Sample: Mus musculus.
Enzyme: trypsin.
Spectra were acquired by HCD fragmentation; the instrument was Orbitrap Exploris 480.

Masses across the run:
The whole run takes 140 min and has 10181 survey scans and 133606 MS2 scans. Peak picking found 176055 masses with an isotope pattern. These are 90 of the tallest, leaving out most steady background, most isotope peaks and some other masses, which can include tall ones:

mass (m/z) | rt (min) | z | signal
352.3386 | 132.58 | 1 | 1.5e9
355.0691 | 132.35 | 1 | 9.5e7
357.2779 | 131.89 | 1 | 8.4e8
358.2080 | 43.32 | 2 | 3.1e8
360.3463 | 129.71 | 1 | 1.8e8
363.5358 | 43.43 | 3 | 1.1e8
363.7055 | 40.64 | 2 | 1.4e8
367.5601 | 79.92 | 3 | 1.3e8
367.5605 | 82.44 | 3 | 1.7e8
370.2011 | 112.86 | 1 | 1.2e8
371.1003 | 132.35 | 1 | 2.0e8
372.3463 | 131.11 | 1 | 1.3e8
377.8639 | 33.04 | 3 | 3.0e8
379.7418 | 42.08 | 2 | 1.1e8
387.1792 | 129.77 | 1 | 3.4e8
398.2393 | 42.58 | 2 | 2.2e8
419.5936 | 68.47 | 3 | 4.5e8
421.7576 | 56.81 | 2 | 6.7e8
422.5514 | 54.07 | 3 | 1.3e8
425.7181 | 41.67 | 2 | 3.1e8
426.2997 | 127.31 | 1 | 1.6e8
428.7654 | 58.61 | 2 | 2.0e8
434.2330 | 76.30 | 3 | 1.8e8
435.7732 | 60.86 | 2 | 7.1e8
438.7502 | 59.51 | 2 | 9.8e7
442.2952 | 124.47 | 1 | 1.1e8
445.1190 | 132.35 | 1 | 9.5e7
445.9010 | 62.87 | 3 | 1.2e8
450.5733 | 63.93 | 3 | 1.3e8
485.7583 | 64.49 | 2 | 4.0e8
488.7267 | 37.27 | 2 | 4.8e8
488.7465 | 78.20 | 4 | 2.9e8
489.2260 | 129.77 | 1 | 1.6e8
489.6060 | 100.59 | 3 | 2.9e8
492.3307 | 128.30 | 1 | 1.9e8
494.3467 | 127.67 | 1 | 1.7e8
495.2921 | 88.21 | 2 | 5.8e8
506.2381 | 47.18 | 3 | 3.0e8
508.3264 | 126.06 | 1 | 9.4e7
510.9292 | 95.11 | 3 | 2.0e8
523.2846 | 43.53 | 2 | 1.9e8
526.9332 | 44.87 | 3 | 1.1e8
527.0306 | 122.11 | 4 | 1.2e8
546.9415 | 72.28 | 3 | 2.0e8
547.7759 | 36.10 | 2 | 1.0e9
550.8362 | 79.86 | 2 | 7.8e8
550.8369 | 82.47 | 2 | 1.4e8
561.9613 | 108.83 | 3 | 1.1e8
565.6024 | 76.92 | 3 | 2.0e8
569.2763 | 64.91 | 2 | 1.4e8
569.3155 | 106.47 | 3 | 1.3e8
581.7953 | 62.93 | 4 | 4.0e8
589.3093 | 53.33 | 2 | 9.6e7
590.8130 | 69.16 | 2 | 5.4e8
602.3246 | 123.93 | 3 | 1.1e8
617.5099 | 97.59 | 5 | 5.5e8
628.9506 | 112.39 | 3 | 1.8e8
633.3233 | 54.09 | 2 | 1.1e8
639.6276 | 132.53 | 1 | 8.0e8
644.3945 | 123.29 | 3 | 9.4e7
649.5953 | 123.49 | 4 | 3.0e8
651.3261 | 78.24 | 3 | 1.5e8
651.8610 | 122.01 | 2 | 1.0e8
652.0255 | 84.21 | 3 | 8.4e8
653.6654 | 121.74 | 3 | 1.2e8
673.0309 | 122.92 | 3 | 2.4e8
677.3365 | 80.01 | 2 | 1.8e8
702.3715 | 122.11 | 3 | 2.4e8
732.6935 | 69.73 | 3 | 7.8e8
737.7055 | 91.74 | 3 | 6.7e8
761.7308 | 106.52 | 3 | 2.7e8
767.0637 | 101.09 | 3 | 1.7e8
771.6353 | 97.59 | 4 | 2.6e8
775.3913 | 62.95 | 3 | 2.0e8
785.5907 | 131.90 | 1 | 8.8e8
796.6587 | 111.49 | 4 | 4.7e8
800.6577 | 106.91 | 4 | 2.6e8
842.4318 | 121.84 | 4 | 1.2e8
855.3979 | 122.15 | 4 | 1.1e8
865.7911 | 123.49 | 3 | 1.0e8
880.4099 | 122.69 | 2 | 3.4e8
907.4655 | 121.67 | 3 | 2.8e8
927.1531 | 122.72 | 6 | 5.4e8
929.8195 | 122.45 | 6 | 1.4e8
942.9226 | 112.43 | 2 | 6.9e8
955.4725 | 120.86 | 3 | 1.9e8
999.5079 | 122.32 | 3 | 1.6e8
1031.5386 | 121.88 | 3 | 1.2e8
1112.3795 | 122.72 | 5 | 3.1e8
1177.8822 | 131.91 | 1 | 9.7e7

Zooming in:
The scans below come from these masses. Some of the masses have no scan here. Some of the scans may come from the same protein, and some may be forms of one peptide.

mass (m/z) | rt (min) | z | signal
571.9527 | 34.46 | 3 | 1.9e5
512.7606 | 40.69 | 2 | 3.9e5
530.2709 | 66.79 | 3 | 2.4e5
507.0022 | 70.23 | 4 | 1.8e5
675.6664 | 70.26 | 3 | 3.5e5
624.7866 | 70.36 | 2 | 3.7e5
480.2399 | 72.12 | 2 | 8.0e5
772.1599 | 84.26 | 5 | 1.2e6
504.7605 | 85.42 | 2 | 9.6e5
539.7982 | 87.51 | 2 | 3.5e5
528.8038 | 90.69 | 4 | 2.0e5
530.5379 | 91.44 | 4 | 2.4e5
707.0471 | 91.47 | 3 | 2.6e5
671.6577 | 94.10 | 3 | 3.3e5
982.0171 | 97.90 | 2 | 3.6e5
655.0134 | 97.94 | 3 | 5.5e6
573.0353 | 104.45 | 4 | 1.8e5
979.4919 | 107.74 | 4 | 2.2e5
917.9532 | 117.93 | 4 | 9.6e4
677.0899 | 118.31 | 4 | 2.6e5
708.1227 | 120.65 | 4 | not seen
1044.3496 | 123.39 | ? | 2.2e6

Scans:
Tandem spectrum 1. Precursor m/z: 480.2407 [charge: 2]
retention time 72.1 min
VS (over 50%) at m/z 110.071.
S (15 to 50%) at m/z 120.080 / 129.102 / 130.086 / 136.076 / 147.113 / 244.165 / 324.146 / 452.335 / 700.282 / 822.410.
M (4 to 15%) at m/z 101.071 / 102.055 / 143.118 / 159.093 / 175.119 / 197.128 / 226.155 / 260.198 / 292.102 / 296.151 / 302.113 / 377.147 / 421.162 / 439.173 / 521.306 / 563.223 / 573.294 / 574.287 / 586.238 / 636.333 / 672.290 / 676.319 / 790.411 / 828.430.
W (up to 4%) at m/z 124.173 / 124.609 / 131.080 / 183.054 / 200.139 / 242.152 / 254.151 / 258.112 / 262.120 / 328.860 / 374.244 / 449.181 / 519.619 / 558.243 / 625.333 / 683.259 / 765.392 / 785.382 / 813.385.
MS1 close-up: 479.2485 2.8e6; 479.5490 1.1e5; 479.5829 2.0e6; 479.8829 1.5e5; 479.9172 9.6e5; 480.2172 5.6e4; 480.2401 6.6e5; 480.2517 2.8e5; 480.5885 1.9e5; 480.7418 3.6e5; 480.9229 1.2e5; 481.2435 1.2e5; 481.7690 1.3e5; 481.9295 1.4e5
Fragment matches: 147.113 = y1+, 260.198 = y2+, 374.244 = y3+, 521.306 = y4+, 636.333 = y5+, 822.410 = y6+, 324.146 = b2+, 439.173 = b3+, 586.238 = b4+, 700.282 = b5+, 129.102 = y1-H2O+, 130.086 = y1-NH3+, 421.162 = b3-H2O+, 683.259 = b5-NH3+, 296.151 = a2+, 558.243 = a4+, 672.290 = a5+, 262.120 = internal-FN, 302.113 = internal-WD, 377.147 = internal-DFN, 449.181 = internal-WDF, 563.223 = internal-WDFN, 110.071 = imm(H), 120.080 = imm(F), 159.093 = imm(W)
Best hit: HWDFNIK
Confidence: very high
Protein: Phospholipase B-like 1 (Plbd1, Q8VCI0)

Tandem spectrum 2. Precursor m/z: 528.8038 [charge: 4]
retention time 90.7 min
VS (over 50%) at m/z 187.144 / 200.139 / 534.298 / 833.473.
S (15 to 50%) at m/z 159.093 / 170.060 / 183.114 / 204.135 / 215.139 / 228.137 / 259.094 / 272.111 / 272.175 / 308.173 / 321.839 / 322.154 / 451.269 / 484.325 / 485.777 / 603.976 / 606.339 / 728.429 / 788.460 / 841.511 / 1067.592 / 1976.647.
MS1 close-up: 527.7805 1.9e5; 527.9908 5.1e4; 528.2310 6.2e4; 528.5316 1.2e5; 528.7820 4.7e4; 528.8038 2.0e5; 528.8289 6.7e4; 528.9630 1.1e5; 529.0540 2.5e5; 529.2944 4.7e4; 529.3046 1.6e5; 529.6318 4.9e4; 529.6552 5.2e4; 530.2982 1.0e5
Fragment matches: 485.777 = y10++, 1067.592 = y11+, 534.298 = y11++, 308.173 = b3+, 606.339 = b6+, 833.473 = b8+, 200.139 = y2-H2O+, 728.429 = y8-H2O+, 322.154 = internal-PHS
Best hit: AVHLANLNLVPHSVAASVTAK
Confidence: high
Protein: Zinc finger protein 592 (Znf592, Q8BHZ4)

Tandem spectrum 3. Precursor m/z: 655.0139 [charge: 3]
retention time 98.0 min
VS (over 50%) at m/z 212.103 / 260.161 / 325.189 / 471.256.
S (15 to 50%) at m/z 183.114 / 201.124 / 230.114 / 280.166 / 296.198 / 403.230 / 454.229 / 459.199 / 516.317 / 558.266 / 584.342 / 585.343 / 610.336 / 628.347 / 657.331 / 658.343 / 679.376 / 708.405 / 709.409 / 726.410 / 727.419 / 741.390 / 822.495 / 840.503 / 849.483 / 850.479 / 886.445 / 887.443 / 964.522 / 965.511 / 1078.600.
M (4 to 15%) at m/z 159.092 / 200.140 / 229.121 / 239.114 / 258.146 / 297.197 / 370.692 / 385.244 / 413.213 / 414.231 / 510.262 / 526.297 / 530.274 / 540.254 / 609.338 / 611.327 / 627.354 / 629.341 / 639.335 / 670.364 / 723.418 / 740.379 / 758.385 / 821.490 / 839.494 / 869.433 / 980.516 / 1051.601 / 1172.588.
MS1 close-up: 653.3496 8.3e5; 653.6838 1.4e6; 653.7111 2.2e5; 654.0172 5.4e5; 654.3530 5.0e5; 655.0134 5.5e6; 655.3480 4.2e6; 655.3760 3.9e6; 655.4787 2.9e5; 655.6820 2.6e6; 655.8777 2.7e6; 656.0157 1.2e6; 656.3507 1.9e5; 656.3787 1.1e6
Fragment matches: 403.230 = y4+, 516.317 = y5+, 679.376 = y6+, 849.483 = y8+, 964.522 = y9+, 239.114 = b2+, 459.199 = b4+, 558.266 = b5+, 657.331 = b6+, 758.385 = b7+, 886.445 = b8+, 258.146 = y2-NH3+, 540.254 = b5-H2O+, 639.335 = b6-H2O+, 740.379 = b7-H2O+, 370.692 = b7-H2O++, 530.274 = a5+, 629.341 = a6+
Best hit: HTGYVVTQLDGLYLGAQK
Confidence: very high
Protein: Phospholipase B-like 1 (Plbd1, Q8VCI0)

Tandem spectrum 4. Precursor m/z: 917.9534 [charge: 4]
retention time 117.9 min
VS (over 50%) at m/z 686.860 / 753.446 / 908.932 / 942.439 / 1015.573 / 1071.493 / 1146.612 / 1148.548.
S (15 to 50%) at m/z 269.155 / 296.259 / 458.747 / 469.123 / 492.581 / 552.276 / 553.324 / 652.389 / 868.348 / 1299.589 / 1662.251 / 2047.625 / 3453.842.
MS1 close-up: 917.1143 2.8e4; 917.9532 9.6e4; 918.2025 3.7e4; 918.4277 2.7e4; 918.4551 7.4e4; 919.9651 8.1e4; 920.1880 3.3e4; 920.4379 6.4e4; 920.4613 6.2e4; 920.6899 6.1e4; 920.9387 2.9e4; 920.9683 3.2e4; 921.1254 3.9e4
Fragment matches: 553.324 = y4+, 652.389 = y5+, 753.446 = y6+, 1015.573 = y8+, 1146.612 = y9+, 686.860 = y11++, 1148.548 = b22++
Best hit: ADVTKENGQGWTVLHEAVSTGDPEMVYTVLQHR as its M+1 isotope
Confidence: low
Protein: Ankyrin repeat domain-containing protein 13A (Ankrd13a, Q80UP5), if the peptide is right

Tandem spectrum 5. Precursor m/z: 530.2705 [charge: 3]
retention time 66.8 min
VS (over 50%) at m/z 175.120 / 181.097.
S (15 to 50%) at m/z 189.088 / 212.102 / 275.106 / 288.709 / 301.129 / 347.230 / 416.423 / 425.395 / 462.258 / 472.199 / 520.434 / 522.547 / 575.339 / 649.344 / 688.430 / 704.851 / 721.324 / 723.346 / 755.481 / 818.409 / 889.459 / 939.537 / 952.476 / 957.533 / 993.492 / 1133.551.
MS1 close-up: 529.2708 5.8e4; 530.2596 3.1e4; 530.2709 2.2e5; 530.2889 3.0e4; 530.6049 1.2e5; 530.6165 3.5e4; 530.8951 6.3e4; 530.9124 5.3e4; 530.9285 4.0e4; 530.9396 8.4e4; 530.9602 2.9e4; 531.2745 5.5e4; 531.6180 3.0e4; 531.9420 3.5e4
Fragment matches: 347.230 = y3+, 462.258 = y4+, 575.339 = y5+, 688.430 = y6+, 939.537 = y8+, 649.344 = y12++, 704.851 = y13-NH3++, 275.106 = b2-NH3+
Best hit: YQGTAENHLIDSIK
Confidence: high
Protein: Ras-related protein Rab-7b (Rab7b, Q8VEA8)

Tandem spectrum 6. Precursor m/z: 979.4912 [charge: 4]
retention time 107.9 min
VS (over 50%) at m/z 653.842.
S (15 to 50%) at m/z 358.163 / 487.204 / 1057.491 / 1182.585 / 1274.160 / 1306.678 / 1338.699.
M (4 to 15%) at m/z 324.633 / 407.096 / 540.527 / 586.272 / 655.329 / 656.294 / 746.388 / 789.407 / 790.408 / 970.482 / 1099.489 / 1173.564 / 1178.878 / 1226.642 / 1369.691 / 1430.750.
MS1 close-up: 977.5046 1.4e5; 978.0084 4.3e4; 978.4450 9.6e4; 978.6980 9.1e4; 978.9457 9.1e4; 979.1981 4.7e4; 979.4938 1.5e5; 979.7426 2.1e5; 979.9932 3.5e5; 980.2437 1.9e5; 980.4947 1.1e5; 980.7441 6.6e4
Fragment matches: 789.407 = y7+, 1306.678 = y12+, 653.842 = y12++, 1274.160 = y24++, 358.163 = b3+, 487.204 = b4+, 586.272 = b5+, 1173.564 = y22-NH3++
Best hit: VEEEVINDQALQALSDSLGTRQPDPPSHVSQAEQVK
Confidence: low
Protein: Calpastatin (Cast, P51125), if the peptide is right

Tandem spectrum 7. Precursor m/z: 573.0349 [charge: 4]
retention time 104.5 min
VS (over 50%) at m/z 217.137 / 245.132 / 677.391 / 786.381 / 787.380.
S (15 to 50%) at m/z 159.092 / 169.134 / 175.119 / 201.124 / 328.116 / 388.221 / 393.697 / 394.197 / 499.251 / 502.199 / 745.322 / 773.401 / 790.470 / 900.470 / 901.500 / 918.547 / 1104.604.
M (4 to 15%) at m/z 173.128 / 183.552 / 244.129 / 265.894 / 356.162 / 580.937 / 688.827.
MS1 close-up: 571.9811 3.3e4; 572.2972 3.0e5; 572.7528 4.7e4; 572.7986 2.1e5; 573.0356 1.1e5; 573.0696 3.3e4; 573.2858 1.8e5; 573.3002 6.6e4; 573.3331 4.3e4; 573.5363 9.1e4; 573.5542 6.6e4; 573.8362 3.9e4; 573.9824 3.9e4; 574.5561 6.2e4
Fragment matches: 175.119 = y1+, 677.391 = y6+, 790.470 = y7+, 918.547 = y8+, 1104.604 = y9+, 244.129 = b2+, 499.251 = b5+, 745.322 = b7+, 901.500 = y8-NH3+, 328.116 = internal-DPD, 502.199 = internal-PTGMD, 159.092 = imm(W)
Best hit: KDPTGMDPDDIWQLSSSLKR
Confidence: high
Protein: Signal peptidase complex subunit 2 (Spcs2, Q9CYN2)

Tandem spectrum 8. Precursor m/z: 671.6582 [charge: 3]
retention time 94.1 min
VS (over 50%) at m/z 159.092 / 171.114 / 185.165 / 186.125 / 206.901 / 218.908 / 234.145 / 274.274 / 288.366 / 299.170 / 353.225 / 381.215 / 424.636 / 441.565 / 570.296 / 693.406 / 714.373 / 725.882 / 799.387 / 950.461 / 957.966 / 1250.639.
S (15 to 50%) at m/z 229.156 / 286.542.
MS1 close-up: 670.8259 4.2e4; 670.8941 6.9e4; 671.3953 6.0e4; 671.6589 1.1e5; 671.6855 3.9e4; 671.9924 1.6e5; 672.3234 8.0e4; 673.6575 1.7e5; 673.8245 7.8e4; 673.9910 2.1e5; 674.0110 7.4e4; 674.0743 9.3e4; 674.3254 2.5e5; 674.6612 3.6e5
Fragment matches: 234.145 = y2+, 381.215 = y3+, 693.406 = y6+, 1250.639 = y11+, 725.882 = y13++, 799.387 = y14++, 171.114 = b2+, 186.125 = internal-GK, 159.092 = imm(W)
Best hit: VANMM[Oxidation]AEGGKEWAQIFSK
Confidence: high
Also possible: VANM[Oxidation]MAEGGKEWAQIFSK [very low]
Localization is not certain.
Protein: Phospholipase B-like 1 (Plbd1, Q8VCI0)

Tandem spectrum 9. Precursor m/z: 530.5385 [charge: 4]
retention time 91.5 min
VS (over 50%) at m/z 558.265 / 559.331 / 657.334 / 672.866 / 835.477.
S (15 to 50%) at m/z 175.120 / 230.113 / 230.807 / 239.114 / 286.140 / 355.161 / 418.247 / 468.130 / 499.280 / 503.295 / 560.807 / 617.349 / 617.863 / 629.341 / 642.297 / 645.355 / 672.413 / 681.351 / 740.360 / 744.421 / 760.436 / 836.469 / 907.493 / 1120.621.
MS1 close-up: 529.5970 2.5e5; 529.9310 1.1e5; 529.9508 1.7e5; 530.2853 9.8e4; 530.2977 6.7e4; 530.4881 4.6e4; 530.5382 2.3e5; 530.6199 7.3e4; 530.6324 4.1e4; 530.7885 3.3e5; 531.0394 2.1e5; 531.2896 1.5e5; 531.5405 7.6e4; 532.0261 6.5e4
Against scan 3, this peptide measures about 156.11 Da heavier. Recurring here: scan 3's b2+, b5+ and b6+. Shifted by that mass: that scan's y4+ to 559.331 (y5+ here), y5+ to 672.413 (y6+ here), y6+ to 835.477 (y7+ here), y9+ to 1120.621 (y10+ here).
Fragment matches: 175.120 = y1+, 559.331 = y5+, 672.413 = y6+, 835.477 = y7+, 418.247 = y7++, 503.295 = y9++, 1120.621 = y10+, 560.807 = y10++, 617.349 = y11++, 239.114 = b2+, 558.265 = b5+, 657.334 = b6+, 672.866 = y12-NH3++, 629.341 = a6+, 230.113 = internal-TQ, 286.140 = internal-LDG
Best hit: HTGYVVTQLDGLYLGAQKR
Confidence: very high
Protein: Phospholipase B-like 1 (Plbd1, Q8VCI0)

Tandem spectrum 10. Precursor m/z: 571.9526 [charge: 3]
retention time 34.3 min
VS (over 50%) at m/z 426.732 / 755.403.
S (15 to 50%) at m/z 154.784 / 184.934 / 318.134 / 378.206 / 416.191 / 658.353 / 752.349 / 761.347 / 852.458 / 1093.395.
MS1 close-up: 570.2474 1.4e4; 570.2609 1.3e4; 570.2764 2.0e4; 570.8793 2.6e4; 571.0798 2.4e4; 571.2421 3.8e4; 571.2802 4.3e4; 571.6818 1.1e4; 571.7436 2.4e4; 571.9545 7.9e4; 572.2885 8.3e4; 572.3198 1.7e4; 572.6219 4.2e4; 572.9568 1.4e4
Fragment matches: 658.353 = y6+, 755.403 = y7+, 378.206 = y7++, 852.458 = y8+, 426.732 = y8++, 761.347 = b7+
Best hit: KSNDTSQTPPGETVPR
Confidence: high
Protein: Calpastatin (Cast, P51125)

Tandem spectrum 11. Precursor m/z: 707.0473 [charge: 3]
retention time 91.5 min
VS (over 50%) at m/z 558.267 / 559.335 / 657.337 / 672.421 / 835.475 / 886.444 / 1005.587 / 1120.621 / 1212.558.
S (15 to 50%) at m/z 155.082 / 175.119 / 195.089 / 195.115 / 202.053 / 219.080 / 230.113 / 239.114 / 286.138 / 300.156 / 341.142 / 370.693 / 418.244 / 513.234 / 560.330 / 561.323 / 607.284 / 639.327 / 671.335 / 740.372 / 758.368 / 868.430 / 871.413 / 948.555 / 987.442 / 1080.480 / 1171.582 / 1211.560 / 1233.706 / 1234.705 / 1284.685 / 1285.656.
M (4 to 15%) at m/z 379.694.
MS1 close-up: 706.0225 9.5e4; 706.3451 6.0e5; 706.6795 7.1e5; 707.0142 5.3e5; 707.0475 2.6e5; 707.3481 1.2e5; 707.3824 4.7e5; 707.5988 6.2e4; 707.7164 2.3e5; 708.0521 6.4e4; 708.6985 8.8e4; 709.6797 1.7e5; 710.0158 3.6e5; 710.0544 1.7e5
Same neutral mass as scan 9, at another charge and at about the same time. The peaks in common include scan 9's b5+, b6+, y1+, y5+, y6+, y7+, y7++ and y10+.
Fragment matches: 175.119 = y1+, 559.335 = y5+, 672.421 = y6+, 835.475 = y7+, 418.244 = y7++, 948.555 = y8+, 1005.587 = y9+, 1120.621 = y10+, 1233.706 = y11+, 239.114 = b2+, 558.267 = b5+, 657.337 = b6+, 758.368 = b7+, 379.694 = b7++, 886.444 = b8+, 1171.582 = b11+, 639.327 = b6-H2O+, 740.372 = b7-H2O+, 370.693 = b7-H2O++, 868.430 = b8-H2O+, 230.113 = internal-TQ, 286.138 = internal-LDG, 1234.705 = y11+ iso1
Best hit: HTGYVVTQLDGLYLGAQKR
Confidence: very high
Protein: Phospholipase B-like 1 (Plbd1, Q8VCI0)

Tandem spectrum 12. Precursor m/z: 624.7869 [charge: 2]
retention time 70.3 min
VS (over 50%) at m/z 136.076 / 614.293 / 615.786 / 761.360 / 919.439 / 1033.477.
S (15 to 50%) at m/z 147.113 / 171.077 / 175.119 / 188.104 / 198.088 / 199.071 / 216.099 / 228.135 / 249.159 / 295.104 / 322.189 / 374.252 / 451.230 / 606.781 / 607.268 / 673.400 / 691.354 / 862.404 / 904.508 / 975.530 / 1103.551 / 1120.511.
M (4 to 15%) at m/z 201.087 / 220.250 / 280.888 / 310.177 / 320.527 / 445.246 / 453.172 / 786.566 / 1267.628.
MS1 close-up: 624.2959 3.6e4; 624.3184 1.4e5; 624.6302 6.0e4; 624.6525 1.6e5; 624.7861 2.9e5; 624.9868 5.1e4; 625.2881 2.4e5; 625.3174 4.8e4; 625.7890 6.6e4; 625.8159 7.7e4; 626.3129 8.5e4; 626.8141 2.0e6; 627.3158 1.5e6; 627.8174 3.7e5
Fragment matches: 175.119 = y1+, 322.189 = y2+, 451.230 = y3+, 614.293 = y4+, 761.360 = y5+, 862.404 = y6+, 919.439 = y7+, 1033.477 = y8+, 1120.511 = y9+, 216.099 = b2+, 198.088 = b2-H2O+, 199.071 = b2-NH3+, 188.104 = a2+, 615.786 = precursor-H2O++, 136.076 = imm(Y)
Best hit: QSNGTFYEFR
Confidence: very high
Protein: Protein NipSnap homolog 3B (Nipsnap3b, Q9CQE1)

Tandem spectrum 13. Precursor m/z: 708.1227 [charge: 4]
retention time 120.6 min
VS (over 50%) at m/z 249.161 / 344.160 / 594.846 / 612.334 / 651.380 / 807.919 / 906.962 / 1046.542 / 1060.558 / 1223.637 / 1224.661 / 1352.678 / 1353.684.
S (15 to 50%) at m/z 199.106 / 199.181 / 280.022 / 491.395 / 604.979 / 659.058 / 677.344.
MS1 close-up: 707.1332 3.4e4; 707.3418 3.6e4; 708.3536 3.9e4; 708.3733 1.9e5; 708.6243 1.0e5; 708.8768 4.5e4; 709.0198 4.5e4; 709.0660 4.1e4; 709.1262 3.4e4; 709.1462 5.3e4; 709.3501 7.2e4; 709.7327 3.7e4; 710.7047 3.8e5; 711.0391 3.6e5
Fragment matches: 1060.558 = y9+, 1223.637 = y10+, 612.334 = y10++, 1352.678 = y11+, 807.919 = y13++, 906.962 = y15++, 604.979 = y15+++, 344.160 = internal-QTN, 1353.684 = y11+ iso1
Best hit: GTLYIVEQIPTYVEYSDQTNVLRK
Confidence: low
Protein: Phospholipase B-like 1 (Plbd1, Q8VCI0), if the peptide is right

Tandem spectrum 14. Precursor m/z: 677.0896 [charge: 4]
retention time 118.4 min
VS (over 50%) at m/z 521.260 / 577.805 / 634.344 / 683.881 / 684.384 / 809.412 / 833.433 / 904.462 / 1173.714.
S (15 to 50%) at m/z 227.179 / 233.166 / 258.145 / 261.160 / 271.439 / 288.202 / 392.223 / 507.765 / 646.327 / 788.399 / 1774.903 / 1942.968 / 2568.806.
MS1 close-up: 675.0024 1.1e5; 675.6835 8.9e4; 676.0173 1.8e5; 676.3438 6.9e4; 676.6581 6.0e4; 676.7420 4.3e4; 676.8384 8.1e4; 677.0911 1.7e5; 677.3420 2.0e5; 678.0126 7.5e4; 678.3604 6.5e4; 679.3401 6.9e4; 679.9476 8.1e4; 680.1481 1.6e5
Fragment matches: 809.412 = y6+, 904.462 = b8+, 521.260 = b9++, 577.805 = b10++, 634.344 = b11++, 683.881 = b12++, 258.145 = y2-H2O+, 227.179 = internal-LL, 684.384 = b12++ iso1
Best hit: DTSSRFPLHLLVWNNDYEQLEK as its M+1 isotope
Confidence: high
Protein: Ankyrin repeat domain-containing protein 13A (Ankrd13a, Q80UP5)

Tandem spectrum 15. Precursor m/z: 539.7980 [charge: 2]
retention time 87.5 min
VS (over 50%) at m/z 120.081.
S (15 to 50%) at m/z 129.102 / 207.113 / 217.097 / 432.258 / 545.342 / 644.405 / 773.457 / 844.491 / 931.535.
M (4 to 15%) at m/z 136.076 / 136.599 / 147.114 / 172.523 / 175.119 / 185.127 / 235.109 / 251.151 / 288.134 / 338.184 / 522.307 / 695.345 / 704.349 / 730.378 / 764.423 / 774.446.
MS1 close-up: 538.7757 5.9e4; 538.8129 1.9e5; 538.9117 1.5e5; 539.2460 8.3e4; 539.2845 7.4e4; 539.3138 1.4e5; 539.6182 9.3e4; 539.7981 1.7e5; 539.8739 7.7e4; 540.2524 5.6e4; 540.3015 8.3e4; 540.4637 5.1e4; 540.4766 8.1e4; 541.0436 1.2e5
Fragment matches: 175.119 = y1+, 432.258 = y4+, 545.342 = y5+, 644.405 = y6+, 773.457 = y7+, 844.491 = y8+, 931.535 = y9+, 235.109 = b2+, 704.349 = b7+, 217.097 = b2-H2O+, 288.134 = b3-H2O+, 207.113 = a2+, 120.081 = imm(F)
Best hit: FSAEVLGSLR
Confidence: very high
Protein: NLR family member X1 (Nlrx1, Q3TL44)

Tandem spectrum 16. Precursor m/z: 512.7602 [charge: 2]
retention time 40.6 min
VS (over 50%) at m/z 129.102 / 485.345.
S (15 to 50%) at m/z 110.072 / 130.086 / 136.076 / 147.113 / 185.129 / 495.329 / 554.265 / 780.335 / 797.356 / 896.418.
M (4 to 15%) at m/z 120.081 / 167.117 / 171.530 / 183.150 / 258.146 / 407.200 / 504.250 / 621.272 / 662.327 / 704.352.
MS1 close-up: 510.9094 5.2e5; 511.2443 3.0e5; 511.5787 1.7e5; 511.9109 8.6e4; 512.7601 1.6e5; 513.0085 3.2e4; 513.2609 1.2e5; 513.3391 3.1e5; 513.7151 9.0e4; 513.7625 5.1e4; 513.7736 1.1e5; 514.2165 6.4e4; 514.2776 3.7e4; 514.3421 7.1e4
Fragment matches: 147.113 = y1+, 407.200 = y3+, 554.265 = y4+, 797.356 = y6+, 896.418 = y7+, 129.102 = y1-H2O+, 130.086 = y1-NH3+, 258.146 = y2-H2O+, 504.250 = precursor-NH3++, 120.081 = imm(F)
Best hit: KVQDFMEK
Confidence: very high
Protein: Phospholipase B-like 1 (Plbd1, Q8VCI0)

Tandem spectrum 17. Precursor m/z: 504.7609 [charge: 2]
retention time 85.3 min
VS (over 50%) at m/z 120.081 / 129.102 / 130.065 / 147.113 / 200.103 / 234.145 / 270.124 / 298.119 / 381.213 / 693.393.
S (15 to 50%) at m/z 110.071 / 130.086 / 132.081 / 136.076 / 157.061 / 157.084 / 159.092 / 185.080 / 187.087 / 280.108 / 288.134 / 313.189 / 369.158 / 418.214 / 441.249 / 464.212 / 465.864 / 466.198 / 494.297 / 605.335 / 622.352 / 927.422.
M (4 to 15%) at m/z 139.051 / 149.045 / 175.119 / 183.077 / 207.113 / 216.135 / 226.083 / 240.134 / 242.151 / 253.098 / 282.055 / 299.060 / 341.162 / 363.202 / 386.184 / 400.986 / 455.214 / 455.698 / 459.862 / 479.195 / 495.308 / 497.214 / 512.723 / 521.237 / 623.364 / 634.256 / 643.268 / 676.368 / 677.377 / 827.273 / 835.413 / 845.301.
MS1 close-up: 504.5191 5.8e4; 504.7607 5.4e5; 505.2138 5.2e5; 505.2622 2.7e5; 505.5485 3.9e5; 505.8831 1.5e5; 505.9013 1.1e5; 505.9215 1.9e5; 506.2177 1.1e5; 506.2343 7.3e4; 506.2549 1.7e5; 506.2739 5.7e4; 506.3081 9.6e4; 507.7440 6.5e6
Against scan 8, this peptide measures about 1004.45 Da lighter. The peaks in common include that scan's y2+, y3+ and y6+.
Fragment matches: 147.113 = y1+, 234.145 = y2+, 381.213 = y3+, 494.297 = y4+, 622.352 = y5+, 693.393 = y6+, 129.102 = y1-H2O+, 130.086 = y1-NH3+, 216.135 = y2-H2O+, 363.202 = y3-H2O+, 605.335 = y5-NH3+, 676.368 = y6-NH3+, 298.119 = b2-H2O+, 369.158 = b3-H2O+, 497.214 = b4-H2O+, 288.134 = a2+, 200.103 = internal-AQ, 242.151 = internal-QI, 313.189 = internal-AQI, 386.184 = internal-WAQ, 120.081 = imm(F), 159.092 = imm(W)
Best hit: EWAQIFSK
Confidence: very high
Protein: Phospholipase B-like 1 (Plbd1, Q8VCI0)

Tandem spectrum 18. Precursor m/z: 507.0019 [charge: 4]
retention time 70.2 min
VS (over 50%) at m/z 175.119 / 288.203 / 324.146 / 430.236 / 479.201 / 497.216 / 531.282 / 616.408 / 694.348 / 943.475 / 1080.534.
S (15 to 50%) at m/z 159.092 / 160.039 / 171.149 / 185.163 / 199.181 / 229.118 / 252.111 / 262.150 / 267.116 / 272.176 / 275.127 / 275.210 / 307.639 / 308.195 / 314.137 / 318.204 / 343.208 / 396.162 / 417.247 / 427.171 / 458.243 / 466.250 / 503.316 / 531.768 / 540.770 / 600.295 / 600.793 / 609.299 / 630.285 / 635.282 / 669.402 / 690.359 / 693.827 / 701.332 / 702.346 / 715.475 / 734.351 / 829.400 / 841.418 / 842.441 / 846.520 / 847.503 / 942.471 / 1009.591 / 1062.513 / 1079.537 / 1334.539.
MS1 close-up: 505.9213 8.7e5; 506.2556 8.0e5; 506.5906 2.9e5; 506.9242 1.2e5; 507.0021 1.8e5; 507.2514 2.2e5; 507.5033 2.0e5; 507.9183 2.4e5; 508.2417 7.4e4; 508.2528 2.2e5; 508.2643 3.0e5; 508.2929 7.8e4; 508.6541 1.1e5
Fragment matches: 275.210 = y2+, 503.316 = y4+, 616.408 = y5+, 715.475 = y6+, 846.520 = y7+, 1009.591 = y8+, 252.111 = b2+, 396.162 = b4+, 497.216 = b5+, 479.201 = b5-H2O+
Best hit: HNSGTYNNQYMVLDLKK
Confidence: very high
Protein: Phospholipase B-like 1 (Plbd1, Q8VCI0)

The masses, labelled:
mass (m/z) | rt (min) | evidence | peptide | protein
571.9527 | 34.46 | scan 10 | KSNDTSQTPPGETVPR | Cast
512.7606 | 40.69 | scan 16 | KVQDFMEK | Plbd1
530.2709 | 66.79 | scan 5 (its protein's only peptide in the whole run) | YQGTAENHLIDSIK | Rab7b (rests on one peptide)
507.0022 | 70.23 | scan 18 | HNSGTYNNQYMVLDLKK | Plbd1
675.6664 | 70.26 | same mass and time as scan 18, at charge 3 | HNSGTYNNQYMVLDLKK | Plbd1
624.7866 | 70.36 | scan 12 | QSNGTFYEFR | Nipsnap3b
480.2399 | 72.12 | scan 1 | HWDFNIK | Plbd1
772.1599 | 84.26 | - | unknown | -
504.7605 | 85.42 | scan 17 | EWAQIFSK | Plbd1
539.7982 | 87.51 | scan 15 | FSAEVLGSLR | Nlrx1
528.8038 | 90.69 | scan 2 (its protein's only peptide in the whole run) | AVHLANLNLVPHSVAASVTAK | Znf592 (rests on one peptide)
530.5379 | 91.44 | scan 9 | HTGYVVTQLDGLYLGAQKR | Plbd1
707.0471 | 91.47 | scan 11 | HTGYVVTQLDGLYLGAQKR | Plbd1
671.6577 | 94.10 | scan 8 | VANMM[Oxidation]AEGGKEWAQIFSK (site uncertain) | Plbd1
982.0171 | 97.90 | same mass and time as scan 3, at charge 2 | HTGYVVTQLDGLYLGAQK | Plbd1
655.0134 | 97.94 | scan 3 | HTGYVVTQLDGLYLGAQK | Plbd1
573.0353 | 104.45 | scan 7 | KDPTGMDPDDIWQLSSSLKR | Spcs2
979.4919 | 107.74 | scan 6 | VEEEVINDQALQALSDSLGTRQPDPPSHVSQAEQVK (uncertain) | Cast, if the peptide is right
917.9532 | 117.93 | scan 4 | ADVTKENGQGWTVLHEAVSTGDPEMVYTVLQHR as its M+1 isotope (uncertain) | Ankrd13a, if the peptide is right
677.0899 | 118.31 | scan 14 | DTSSRFPLHLLVWNNDYEQLEK as its M+1 isotope | Ankrd13a
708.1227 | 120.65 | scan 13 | GTLYIVEQIPTYVEYSDQTNVLRK (uncertain) | Plbd1, if the peptide is right
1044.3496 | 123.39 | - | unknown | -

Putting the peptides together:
- Scans 1, 3, 8, 9, 11, 16, 17 and 18: 7 peptides of Phospholipase B-like 1 (Plbd1, Q8VCI0). These scans cover residues 135-142, 162-180, 261-267 and 329-363 of its 550 residues. Scan 13 may belong here too.